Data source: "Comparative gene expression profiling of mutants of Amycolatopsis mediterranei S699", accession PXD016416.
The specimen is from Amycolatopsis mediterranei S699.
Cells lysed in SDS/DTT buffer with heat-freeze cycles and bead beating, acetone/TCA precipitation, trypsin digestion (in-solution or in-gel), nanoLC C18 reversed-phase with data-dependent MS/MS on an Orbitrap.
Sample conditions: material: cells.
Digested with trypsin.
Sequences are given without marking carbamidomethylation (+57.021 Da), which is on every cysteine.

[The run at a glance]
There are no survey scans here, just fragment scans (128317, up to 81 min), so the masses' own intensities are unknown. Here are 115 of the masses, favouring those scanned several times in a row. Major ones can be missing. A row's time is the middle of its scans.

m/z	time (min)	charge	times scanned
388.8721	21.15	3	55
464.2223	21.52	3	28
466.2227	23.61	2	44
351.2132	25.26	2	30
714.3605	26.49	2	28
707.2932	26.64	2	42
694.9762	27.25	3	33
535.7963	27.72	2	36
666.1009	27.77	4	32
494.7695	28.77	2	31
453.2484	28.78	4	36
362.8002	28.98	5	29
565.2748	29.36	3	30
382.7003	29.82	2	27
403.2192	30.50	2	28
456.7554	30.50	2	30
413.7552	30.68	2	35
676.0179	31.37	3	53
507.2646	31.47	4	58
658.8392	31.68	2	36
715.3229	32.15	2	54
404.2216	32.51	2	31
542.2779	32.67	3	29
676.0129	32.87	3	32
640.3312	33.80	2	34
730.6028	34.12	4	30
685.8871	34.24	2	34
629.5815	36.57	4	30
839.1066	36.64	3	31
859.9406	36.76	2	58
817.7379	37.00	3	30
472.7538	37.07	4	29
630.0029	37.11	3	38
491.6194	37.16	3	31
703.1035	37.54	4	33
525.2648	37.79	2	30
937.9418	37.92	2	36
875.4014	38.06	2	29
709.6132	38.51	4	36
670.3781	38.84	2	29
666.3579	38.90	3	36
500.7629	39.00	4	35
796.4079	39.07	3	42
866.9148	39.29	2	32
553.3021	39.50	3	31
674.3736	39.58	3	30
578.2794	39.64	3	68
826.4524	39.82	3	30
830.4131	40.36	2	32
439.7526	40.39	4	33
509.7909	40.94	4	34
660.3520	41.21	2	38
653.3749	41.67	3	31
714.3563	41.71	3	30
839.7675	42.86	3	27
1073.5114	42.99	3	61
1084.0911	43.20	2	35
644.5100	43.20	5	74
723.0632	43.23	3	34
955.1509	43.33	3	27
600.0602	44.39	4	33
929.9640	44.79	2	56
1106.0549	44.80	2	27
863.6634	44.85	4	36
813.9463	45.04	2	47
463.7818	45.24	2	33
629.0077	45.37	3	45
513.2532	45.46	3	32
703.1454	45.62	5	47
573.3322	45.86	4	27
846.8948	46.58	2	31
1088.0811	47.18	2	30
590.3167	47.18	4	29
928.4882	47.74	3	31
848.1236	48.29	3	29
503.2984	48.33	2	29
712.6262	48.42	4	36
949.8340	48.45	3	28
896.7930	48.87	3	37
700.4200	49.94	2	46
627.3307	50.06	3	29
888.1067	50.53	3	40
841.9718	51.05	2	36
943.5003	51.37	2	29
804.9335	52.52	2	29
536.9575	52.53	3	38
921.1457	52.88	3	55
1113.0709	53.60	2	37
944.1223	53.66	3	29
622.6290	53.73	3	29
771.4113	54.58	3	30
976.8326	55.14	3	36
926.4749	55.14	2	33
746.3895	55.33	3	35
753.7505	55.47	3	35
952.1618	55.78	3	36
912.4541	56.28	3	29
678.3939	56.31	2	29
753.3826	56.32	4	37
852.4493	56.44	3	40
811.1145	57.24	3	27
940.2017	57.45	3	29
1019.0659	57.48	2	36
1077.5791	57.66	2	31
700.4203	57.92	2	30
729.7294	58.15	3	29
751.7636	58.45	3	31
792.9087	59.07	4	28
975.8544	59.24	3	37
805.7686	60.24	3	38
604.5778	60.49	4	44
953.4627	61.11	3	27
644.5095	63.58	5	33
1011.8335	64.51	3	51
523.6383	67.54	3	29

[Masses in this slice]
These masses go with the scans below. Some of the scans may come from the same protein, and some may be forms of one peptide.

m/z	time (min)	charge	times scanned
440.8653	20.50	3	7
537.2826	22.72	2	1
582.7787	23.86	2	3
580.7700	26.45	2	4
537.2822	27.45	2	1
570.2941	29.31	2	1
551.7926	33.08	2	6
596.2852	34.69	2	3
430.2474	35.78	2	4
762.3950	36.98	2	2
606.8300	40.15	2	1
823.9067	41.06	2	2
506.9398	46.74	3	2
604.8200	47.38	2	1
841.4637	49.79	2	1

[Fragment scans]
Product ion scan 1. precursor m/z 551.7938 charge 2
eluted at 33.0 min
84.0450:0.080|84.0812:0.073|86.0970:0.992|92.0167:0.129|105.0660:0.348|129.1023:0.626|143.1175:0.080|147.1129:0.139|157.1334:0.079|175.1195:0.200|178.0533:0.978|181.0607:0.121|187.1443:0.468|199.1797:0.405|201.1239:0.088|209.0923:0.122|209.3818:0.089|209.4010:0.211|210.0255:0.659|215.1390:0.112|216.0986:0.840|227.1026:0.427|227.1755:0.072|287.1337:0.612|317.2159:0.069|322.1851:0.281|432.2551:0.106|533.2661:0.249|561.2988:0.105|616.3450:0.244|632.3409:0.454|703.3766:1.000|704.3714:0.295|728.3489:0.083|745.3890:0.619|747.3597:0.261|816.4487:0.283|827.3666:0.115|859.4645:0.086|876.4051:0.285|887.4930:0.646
Assigned peaks:
imm. E-H2O	84.0450
imm. L/I	86.0970
y1+	175.1195
b2+	216.0986
b3+	287.1337
y4+	432.2551
y5+	561.2988
y6+	632.3409
y7+	703.3766
y8+	816.4487
y9+	887.4930
Hits:
1. SQAIAAELSGR (confidence 0.90)

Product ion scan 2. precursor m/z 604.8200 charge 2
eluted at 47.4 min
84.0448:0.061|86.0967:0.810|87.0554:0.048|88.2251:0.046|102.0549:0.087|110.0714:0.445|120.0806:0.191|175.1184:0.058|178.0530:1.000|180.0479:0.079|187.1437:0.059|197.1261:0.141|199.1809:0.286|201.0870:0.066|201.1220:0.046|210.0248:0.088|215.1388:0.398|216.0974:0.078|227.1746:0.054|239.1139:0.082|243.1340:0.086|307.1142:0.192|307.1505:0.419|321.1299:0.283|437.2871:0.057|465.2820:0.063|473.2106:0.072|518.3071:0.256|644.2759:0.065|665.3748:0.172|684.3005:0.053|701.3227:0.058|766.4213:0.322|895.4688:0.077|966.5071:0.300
Assigned peaks:
imm. E-H2O	84.0448
imm. L/I	86.0967
a1+	102.0549
imm. F	120.0806
y1+	175.1184
int(PV)	197.1261
int(AE)	201.0870
a2+	215.1388
b2+	243.1340
y4+	518.3071
y5+	665.3748
y6+	766.4213
y7+	895.4688
y8+	966.5071
Hits:
1. ELAETFPVFR (confidence 0.99)

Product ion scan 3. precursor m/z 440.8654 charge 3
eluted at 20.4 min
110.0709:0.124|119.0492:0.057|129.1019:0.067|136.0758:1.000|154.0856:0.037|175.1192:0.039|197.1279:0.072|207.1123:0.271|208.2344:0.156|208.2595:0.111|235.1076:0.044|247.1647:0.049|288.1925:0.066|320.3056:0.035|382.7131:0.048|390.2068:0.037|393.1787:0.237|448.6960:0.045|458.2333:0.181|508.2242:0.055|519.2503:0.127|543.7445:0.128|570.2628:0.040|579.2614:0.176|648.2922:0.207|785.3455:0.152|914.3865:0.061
Assigned peaks:
imm. H	110.0709
imm. Y	136.0758
y1+	175.1192
a2+	207.1123
b2+	235.1076
y3+	390.2068
y6++	393.1787
y7-H2O++	448.6960
y8++	508.2242
y4+	519.2503
y9++	543.7445
y10-H2O++	570.2628
y10++	579.2614
y5+	648.2922
y6+	785.3455
y7+	914.3865
Hits:
1. YAATEHEEQSR (confidence 0.99)

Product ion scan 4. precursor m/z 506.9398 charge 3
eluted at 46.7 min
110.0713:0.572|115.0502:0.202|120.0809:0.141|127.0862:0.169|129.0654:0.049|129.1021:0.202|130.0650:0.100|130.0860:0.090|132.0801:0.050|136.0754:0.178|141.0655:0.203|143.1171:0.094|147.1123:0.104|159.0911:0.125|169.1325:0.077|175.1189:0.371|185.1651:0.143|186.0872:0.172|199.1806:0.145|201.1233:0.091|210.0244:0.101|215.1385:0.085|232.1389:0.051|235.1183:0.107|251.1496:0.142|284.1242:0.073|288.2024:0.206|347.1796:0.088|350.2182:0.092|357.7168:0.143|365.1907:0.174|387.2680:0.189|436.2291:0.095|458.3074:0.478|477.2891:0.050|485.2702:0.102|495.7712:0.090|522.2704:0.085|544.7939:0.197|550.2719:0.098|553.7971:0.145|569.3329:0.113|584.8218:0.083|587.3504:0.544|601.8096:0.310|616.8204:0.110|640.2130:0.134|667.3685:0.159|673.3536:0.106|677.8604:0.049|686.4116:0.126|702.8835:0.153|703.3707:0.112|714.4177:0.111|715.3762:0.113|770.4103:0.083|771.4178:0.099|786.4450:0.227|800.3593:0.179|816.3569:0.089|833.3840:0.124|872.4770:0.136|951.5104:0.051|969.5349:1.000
Assigned peaks:
imm. H	110.0713
b2+	115.0502
int(GA)	129.0654
y1+	175.1189
b3+	186.0872
int(HP)	235.1183
int(IH)	251.1496
int(PGE)	284.1242
y2+	288.2024
int(NIH)	365.1907
y3+	387.2680
int(ANIH)	436.2291
y4+	458.3074
y9++	485.2702
y10-H2O++	544.7939
b6+	550.2719
y10++	553.7971
y5-H2O+	569.3329
y5+	587.3504
y12++	667.3685
y6+	686.4116
y13++	702.8835
b9-NH3+	816.3569
b9+	833.3840
y8+	872.4770
y9+	969.5349
Hits:
1. GGANIHPGEVEAVLR (confidence 0.99)

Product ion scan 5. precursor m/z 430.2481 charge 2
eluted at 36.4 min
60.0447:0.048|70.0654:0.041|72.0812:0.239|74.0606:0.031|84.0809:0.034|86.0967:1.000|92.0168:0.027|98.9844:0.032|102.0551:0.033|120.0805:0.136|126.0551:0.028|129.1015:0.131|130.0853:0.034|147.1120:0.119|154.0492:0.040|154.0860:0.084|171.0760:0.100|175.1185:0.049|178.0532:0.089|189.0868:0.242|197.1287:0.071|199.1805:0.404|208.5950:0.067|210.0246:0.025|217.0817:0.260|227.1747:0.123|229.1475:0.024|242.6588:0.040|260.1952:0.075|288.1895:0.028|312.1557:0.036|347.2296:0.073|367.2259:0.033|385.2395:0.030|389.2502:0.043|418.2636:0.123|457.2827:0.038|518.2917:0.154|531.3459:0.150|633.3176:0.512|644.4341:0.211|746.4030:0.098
Assigned peaks:
imm. T	74.0606
imm. L/I	86.0967
imm. E	102.0551
y1+	175.1185
a2+	199.1805
b2+	227.1747
y3+	389.2502
y4+	518.2917
y5+	633.3176
y6+	746.4030
Hits:
1. LLDELTR (confidence 0.75)
2. LLDEITR (confidence 0.25)
I/L variants: identical fragment masses.
Likely interfering peptide: SELLASIK/2 at m/z 430.76, with y1+ 147.1120, b2+ 217.0817, y2+ 260.1952, y3+ 347.2296, y4+ 418.2636, y5+ 531.3459, y6+ 644.4341

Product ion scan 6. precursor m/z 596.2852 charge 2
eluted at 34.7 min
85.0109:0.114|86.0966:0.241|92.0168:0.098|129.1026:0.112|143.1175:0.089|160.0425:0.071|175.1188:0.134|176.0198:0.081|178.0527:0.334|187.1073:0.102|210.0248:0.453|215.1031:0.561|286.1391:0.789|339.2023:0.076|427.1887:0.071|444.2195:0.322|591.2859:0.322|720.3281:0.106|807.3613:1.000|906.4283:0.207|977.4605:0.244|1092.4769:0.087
Assigned peaks:
y1+	175.1188
a2+	187.1073
b2+	215.1031
b3+	286.1391
y4-NH3+	427.1887
y4+	444.2195
y5+	591.2859
y6+	720.3281
y7+	807.3613
y8+	906.4283
y9+	977.4605
Hits:
1. VDAVSEFPGDR (confidence 0.99)

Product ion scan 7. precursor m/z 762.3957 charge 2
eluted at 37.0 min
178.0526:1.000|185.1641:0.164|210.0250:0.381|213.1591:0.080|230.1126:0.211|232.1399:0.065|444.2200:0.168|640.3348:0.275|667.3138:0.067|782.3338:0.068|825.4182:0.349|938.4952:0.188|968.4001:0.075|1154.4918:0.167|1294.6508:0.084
Assigned peaks:
int(VL-CO)	185.1641
int(VL)	213.1591
b2+	230.1126
y2+	232.1399
y4+	444.2200
y6+	640.3348
y8+	825.4182
y9+	938.4952
y13+	1294.6508
Hits:
1. TQAADVLGQPVPDGR (confidence 0.90)

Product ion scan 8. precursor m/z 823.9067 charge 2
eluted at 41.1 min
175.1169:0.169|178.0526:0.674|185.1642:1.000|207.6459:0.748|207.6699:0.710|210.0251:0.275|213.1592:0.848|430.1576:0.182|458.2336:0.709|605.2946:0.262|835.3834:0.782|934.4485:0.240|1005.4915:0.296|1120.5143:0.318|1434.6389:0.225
Assigned peaks:
y1+	175.1169
a2+	185.1642
b2+	213.1592
y4+	458.2336
y5+	605.2946
y7+	835.3834
y8+	934.4485
y9+	1005.4915
y10+	1120.5143
y14+	1434.6389
Hits:
1. LVADGADAVTEFPADR (confidence 0.99)

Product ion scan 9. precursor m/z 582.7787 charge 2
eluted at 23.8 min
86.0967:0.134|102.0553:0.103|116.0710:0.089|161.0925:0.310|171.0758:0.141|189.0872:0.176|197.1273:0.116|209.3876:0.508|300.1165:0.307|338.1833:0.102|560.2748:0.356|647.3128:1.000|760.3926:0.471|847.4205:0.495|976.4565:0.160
Assigned peaks:
imm. L/I	86.0967
imm. E	102.0553
a2+	161.0925
b2-H2O+	171.0758
b2+	189.0872
b3-H2O+	300.1165
y5+	560.2748
y6+	647.3128
y7+	760.3926
y8+	847.4205
y9+	976.4565
Hits:
1. STESLSGQAER (confidence 0.99)

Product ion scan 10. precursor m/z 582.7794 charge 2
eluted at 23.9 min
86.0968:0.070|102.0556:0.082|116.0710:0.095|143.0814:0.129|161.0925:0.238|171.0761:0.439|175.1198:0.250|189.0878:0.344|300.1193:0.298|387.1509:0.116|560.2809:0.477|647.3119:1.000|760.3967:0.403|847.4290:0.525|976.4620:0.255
Same precursor as scan 9 and at about the same time. Shared peaks include scan 9's b2+, y5+, y6+, y7+ and y8+.
Assigned peaks:
imm. L/I	86.0968
imm. E	102.0556
a2+	161.0925
b2-H2O+	171.0761
y1+	175.1198
b2+	189.0878
b3-H2O+	300.1193
b4-H2O+	387.1509
y5+	560.2809
y6+	647.3119
y7+	760.3967
y8+	847.4290
Hits:
1. STESLSGQAER (confidence 0.99)

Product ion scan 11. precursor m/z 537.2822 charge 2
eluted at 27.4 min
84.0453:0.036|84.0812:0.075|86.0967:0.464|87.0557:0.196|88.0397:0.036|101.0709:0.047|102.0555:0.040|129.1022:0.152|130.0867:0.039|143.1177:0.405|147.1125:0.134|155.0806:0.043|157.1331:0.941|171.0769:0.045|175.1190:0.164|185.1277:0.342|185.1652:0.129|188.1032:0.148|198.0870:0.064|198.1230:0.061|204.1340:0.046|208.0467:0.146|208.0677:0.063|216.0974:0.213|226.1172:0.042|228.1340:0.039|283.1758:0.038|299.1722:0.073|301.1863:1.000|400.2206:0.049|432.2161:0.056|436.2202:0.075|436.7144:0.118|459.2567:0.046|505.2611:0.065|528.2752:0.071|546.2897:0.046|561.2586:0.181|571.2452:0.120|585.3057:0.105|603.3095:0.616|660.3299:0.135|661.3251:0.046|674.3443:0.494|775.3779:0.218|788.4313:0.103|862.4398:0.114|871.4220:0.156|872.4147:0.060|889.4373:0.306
Assigned peaks:
imm. K-NH3	84.0812
imm. L/I	86.0967
imm. N	87.0557
y1-H2O+	129.1022
y1-NH3+	130.0867
y1+	147.1125
int(PG)	155.0806
a2+	157.1331
b2+	185.1277
int(NT-CO)	188.1032
int(NT-H2O)	198.0870
y2+	204.1340
int(NT)	216.0974
int(LN)	228.1340
y3-H2O+	283.1758
b3+	299.1722
y3+	301.1863
b4+	400.2206
y10-H2O++	436.2202
y10-NH3++	436.7144
y5+	459.2567
b6+	528.2752
y6+	546.2897
y7-H2O+	585.3057
y7+	603.3095
y8+	674.3443
y10-H2O+	871.4220
y10-NH3+	872.4147
y10+	889.4373
Hits:
1. ALNTAGSGTPGK (confidence 0.99)

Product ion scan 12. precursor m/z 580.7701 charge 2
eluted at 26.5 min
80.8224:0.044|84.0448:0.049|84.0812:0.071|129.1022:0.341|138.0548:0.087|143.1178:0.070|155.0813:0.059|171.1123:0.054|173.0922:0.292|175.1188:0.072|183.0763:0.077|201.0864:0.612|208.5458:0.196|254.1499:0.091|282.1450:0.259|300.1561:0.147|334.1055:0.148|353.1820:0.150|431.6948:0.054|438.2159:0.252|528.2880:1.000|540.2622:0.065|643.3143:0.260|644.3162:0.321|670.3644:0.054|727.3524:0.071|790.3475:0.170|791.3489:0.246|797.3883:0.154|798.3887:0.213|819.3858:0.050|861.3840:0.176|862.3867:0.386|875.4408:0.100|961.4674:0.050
Assigned peaks:
imm. E-H2O	84.0448
int(AV-CO)	143.1178
int(AV)	171.1123
a2+	173.0922
y1+	175.1188
b2-H2O+	183.0763
b2+	201.0864
b3-H2O+	282.1450
b3+	300.1561
int(AM[Oxidation]D)	334.1055
b4-H2O+	353.1820
y4+	528.2880
y5+	643.3143
y6+	790.3475
y7-CH4SO+	797.3883
y7+	861.3840
Hits:
1. EAVAM[Oxidation]DPQQR (confidence 0.99)

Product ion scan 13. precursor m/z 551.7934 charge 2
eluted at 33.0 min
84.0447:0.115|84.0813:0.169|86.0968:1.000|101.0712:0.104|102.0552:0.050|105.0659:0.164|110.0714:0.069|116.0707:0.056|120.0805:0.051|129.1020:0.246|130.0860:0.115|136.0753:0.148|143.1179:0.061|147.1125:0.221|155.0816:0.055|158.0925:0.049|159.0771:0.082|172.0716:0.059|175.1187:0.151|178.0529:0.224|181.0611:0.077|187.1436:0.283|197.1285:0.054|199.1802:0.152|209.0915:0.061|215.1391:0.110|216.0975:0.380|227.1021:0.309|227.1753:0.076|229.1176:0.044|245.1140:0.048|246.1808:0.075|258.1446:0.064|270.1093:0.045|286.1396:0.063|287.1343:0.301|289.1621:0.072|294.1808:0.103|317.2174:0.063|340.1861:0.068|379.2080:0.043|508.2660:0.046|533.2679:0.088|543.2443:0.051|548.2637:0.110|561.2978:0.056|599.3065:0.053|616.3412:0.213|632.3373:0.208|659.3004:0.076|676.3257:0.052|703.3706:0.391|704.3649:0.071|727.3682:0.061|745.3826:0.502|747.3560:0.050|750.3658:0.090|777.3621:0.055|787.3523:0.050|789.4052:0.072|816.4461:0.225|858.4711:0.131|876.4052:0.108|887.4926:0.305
Same precursor as scan 1 and at about the same time. Recurring here: that scan's b2+, b3+, y1+, y5+, y6+, y7+ and y9+.
Assigned peaks:
imm. E-H2O	84.0447
imm. L/I	86.0968
imm. Q	101.0712
imm. E	102.0552
y1-NH3+	158.0925
y1+	175.1187
b2+	216.0975
int(LSG)	258.1446
b3-NH3+	270.1093
b3+	287.1343
y5+	561.2978
y6+	632.3373
y7+	703.3706
y9+	887.4926
Hits:
1. SQAIAAELSGR (confidence 0.90)

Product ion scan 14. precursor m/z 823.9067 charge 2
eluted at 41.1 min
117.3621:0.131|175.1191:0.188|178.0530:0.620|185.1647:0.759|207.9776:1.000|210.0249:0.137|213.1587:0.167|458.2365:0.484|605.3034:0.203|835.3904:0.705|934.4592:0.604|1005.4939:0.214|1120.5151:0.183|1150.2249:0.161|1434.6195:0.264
The same precursor as scan 8 and at about the same time. Recurring here: that scan's b2+, y1+, y4+, y5+, y7+, y8+, y9+ and y10+.
Assigned peaks:
y1+	175.1191
a2+	185.1647
b2+	213.1587
y4+	458.2365
y5+	605.3034
y7+	835.3904
y8+	934.4592
y9+	1005.4939
y10+	1120.5151
Hits:
1. LVADGADAVTEFPADR (confidence 0.99)

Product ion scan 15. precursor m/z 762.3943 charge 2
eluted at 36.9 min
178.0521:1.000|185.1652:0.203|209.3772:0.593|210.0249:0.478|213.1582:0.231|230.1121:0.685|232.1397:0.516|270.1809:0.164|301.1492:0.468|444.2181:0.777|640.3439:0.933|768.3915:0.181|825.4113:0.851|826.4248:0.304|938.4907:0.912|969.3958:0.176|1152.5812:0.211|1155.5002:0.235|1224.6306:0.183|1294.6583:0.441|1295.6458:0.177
Same precursor as scan 7 and at about the same time. Recurring here: that scan's b2+, y2+, y4+, y6+, y8+, y9+ and y13+.
Assigned peaks:
int(VL-CO)	185.1652
int(VL)	213.1582
b2+	230.1121
y2+	232.1397
int(VLG)	270.1809
b3+	301.1492
y4+	444.2181
y6+	640.3439
y7+	768.3915
y8+	825.4113
y9+	938.4907
y11+	1152.5812
y13+	1294.6583
Hits:
1. TQAADVLGQPVPDGR (confidence 0.99)

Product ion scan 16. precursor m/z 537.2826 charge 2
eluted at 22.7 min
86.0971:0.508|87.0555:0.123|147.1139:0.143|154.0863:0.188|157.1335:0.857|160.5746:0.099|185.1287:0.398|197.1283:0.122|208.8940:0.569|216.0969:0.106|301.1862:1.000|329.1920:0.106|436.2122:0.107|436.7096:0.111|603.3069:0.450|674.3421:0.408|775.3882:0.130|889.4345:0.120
Same precursor as scan 11, but 5 min earlier. Recurring here: that scan's b2+, y1+, y3+, y7+, y8+ and y10+.
Assigned peaks:
imm. L/I	86.0971
imm. N	87.0555
y1+	147.1139
a2+	157.1335
b2+	185.1287
int(NT)	216.0969
y3+	301.1862
y10-H2O++	436.2122
y10-NH3++	436.7096
y7+	603.3069
y8+	674.3421
y9+	775.3882
y10+	889.4345
Hits:
1. ALNTAGSGTPGK (confidence 0.99)

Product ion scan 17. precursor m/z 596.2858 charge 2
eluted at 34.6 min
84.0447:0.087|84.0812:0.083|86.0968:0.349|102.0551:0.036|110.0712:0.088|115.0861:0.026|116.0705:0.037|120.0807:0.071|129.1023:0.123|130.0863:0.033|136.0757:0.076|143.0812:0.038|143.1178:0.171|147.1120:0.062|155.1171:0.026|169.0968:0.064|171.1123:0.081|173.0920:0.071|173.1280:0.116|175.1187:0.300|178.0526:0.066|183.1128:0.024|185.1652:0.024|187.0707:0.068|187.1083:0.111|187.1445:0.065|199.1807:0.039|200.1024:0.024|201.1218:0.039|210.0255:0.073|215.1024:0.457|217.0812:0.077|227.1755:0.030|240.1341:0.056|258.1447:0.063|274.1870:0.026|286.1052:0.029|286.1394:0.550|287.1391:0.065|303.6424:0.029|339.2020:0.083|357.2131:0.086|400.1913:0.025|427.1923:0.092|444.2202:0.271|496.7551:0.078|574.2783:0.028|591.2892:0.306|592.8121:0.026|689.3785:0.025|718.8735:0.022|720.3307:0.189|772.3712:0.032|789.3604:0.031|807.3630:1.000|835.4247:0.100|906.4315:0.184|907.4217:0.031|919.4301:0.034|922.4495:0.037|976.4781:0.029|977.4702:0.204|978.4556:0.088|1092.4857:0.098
Same precursor as scan 6 and at about the same time. Recurring here: scan 6's b3+, y1+, y4+, y5+, y6+, y7+, y8+ and y9+.
Assigned peaks:
imm. E-H2O	84.0447
imm. E	102.0551
imm. F	120.0807
int(AV-CO)	143.1178
int(AV)	171.1123
y1+	175.1187
int(DA)	187.0707
a2+	187.1083
b2+	215.1024
int(SE)	217.0812
a3+	258.1447
b3+	286.1394
y5-H2O++	287.1391
y4-NH3+	427.1923
y4+	444.2202
y5+	591.2892
y6+	720.3307
y7+	807.3630
y8+	906.4315
y9+	977.4702
y10+	1092.4857
Hits:
1. VDAVSEFPGDR (confidence 0.99)

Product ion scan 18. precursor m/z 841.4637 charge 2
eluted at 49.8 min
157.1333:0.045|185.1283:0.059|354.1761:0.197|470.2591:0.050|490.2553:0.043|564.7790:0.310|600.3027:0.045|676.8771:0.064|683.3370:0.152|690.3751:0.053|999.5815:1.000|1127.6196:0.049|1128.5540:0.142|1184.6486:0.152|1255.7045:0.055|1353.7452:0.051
Assigned peaks:
int(PAGQ)	354.1761
y4+	490.2553
y13++	676.8771
b7+	683.3370
y6+	690.3751
y9+	999.5815
y10+	1127.6196
y11+	1184.6486
y12+	1255.7045
Hits:
1. LTDPAGQPVLTVESVR (confidence 0.90)

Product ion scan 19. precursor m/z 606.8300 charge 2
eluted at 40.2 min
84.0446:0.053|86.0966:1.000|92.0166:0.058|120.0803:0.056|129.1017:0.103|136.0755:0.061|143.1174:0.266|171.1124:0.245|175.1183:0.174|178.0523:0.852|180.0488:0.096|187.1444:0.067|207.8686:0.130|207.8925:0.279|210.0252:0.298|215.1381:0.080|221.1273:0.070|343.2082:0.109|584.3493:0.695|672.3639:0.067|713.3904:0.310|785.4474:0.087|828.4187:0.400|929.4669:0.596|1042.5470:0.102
Assigned peaks:
imm. E-H2O	84.0446
imm. L/I	86.0966
a2+	143.1174
b2+	171.1124
y1+	175.1183
int(LT-CO)	187.1444
int(LT)	215.1381
y5+	584.3493
y6+	713.3904
y7+	828.4187
y8+	929.4669
y9+	1042.5470
Hits:
1. GLLTDEPAQLR (confidence 0.90)

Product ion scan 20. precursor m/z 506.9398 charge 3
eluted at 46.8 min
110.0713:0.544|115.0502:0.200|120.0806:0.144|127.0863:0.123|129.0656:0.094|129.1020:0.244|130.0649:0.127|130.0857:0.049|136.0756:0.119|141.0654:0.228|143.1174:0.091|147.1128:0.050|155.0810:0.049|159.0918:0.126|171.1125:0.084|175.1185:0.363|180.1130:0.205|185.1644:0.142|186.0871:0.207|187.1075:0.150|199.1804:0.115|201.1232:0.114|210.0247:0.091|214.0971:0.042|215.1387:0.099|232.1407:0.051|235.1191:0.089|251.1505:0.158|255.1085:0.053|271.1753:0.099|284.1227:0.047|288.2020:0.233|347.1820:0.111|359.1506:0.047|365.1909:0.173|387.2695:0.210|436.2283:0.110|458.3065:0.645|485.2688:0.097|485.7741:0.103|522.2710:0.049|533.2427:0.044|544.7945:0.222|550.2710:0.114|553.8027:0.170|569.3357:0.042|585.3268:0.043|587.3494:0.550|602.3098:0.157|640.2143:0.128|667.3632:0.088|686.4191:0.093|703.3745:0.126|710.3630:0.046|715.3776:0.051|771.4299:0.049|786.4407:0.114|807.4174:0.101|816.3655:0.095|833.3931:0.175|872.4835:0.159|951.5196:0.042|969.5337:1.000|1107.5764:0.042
Same precursor as scan 4 and at about the same time. Shared peaks include that scan's y4+, y5+, y6+, y8+, y9+, y9++, y10++ and y12++.
Assigned peaks:
imm. H	110.0713
b2+	115.0502
int(PG-CO)	127.0863
int(GA)	129.0656
int(AV-CO)	143.1174
int(PG)	155.0810
int(AV)	171.1125
y1+	175.1185
b3+	186.0871
int(HP)	235.1191
int(IH)	251.1505
y2-NH3+	271.1753
int(PGE)	284.1227
y2+	288.2020
int(NIH)	365.1909
y3+	387.2695
int(ANIH)	436.2283
y4+	458.3065
y9++	485.2688
y9++ isotope	485.7741
b6-NH3+	533.2427
y10-H2O++	544.7945
b6+	550.2710
y10++	553.8027
y5-H2O+	569.3357
y5+	587.3494
y12++	667.3632
y6+	686.4191
b9-NH3+	816.3655
b9+	833.3931
y8+	872.4835
y9-H2O+	951.5196
y9+	969.5337
Hits:
1. GGANIHPGEVEAVLR (confidence 0.99)

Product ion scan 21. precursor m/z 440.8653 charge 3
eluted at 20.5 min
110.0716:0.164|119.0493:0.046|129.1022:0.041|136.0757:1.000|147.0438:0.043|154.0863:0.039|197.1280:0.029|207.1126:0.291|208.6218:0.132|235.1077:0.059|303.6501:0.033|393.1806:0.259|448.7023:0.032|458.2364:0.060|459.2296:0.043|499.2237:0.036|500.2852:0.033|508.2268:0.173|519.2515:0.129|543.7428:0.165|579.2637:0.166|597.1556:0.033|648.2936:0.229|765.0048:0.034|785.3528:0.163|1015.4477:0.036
Same precursor as scan 3 and at about the same time. Recurring here: that scan's b2+, y4+, y5+, y6+, y6++, y8++, y9++ and y10++.
Assigned peaks:
imm. H	110.0716
imm. Y	136.0757
a2+	207.1126
b2+	235.1077
y6++	393.1806
y7-H2O++	448.7023
y8-H2O++	499.2237
y8++	508.2268
y4+	519.2515
y9++	543.7428
y10++	579.2637
y5+	648.2936
y6+	785.3528
y8+	1015.4477
Hits:
1. YAATEHEEQSR (confidence 0.99)

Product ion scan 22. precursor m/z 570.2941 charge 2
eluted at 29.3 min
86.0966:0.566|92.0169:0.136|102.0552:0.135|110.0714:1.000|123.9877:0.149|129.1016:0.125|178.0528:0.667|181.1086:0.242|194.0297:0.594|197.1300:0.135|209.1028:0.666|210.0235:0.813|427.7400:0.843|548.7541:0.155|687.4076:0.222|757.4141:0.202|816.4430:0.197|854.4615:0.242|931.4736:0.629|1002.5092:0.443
Assigned peaks:
imm. L/I	86.0966
imm. E	102.0552
imm. H	110.0714
a2+	181.1086
b2+	209.1028
y7+	687.4076
y8+	816.4430
y9+	931.4736
y10+	1002.5092
Hits:
1. HADESVAAALR (confidence 0.90)

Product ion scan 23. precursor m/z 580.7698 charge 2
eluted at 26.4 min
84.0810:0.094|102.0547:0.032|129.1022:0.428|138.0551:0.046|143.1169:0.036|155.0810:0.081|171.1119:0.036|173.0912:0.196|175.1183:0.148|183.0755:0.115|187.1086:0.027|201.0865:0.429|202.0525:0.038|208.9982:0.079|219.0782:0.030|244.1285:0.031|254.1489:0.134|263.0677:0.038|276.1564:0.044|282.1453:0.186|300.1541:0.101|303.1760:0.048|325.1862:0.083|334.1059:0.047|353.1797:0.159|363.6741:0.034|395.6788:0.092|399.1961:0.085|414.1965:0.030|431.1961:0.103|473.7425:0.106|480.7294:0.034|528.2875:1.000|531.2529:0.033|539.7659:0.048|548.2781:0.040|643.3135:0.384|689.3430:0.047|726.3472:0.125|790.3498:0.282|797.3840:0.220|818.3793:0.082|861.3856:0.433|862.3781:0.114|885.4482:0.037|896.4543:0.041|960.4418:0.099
The same precursor as scan 12 and at about the same time. Shared peaks include scan 12's b2+, b3+, y1+, y4+, y5+, y6+ and y7+.
Assigned peaks:
a1+	102.0547
int(AV-CO)	143.1169
int(AV)	171.1119
a2+	173.0912
y1+	175.1183
b2-H2O+	183.0755
b2+	201.0865
int(AM[Oxidation])	219.0782
int(M[Oxidation]D)	263.0677
b3-H2O+	282.1453
b3+	300.1541
y2+	303.1760
int(AM[Oxidation]D)	334.1059
b4-H2O+	353.1797
y6++	395.6788
y7-CH4SO++	399.1961
y7++	431.1961
y8++	480.7294
y4+	528.2875
y5+	643.3135
y6-CH4SO+	726.3472
y6+	790.3498
y7-CH4SO+	797.3840
y7+	861.3856
y8-CH4SO+	896.4543
Hits:
1. EAVAM[Oxidation]DPQQR (confidence 0.99)

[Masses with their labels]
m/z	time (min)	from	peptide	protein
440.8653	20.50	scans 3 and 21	YAATEHEEQSR	6-deoxyerythronolide-B synthase (A0A9R0NR57)
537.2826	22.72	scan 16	ALNTAGSGTPGK	6-deoxyerythronolide-B synthase (A0A9R0NR57)
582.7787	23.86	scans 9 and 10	STESLSGQAER	6-deoxyerythronolide-B synthase (A0A9R0NR57)
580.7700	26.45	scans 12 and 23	EAVAM[Oxidation]DPQQR	6-deoxyerythronolide-B synthase (A0A9R0NR57)
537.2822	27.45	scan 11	ALNTAGSGTPGK	6-deoxyerythronolide-B synthase (A0A9R0NR57)
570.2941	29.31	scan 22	HADESVAAALR	6-deoxyerythronolide-B synthase (A0A9R0NR57)
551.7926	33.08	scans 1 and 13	SQAIAAELSGR	6-deoxyerythronolide-B synthase (A0A9R0NR57)
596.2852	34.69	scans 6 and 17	VDAVSEFPGDR	6-deoxyerythronolide-B synthase (A0A9R0NR57)
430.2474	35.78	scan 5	LLDELTR (I or L uncertain)	6-deoxyerythronolide-B synthase (A0A9R0NR57)
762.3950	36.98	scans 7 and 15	TQAADVLGQPVPDGR	6-deoxyerythronolide-B synthase (A0A9R0NR57)
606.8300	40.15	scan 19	GLLTDEPAQLR	6-deoxyerythronolide-B synthase (A0A9R0NR57)
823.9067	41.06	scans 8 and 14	LVADGADAVTEFPADR	6-deoxyerythronolide-B synthase (A0A9R0NR57)
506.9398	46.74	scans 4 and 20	GGANIHPGEVEAVLR	6-deoxyerythronolide-B synthase (A0A9R0NR57)
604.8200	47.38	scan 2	ELAETFPVFR	6-deoxyerythronolide-B synthase (A0A9R0NR57)
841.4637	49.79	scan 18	LTDPAGQPVLTVESVR	6-deoxyerythronolide-B synthase (A0A9R0NR57)

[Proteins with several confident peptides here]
- Scans 1, 2, 3, 4, 5, 6, 7, 8, 9, 10, 11, 12, 13, 14, 15, 16, 17, 18, 19, 20, 21, 22 and 23: 14 peptides of 6-deoxyerythronolide-B synthase (RAM_03155, A0A9R0NR57). These scans cover residues 412-426, 498-530, 551-565, 661-671, 714-723, 1076-1086, 1131-1142, 1258-1268, 1675-1690, 1942-1948, 2219-2234 and 2731-2740 of its 4735 residues.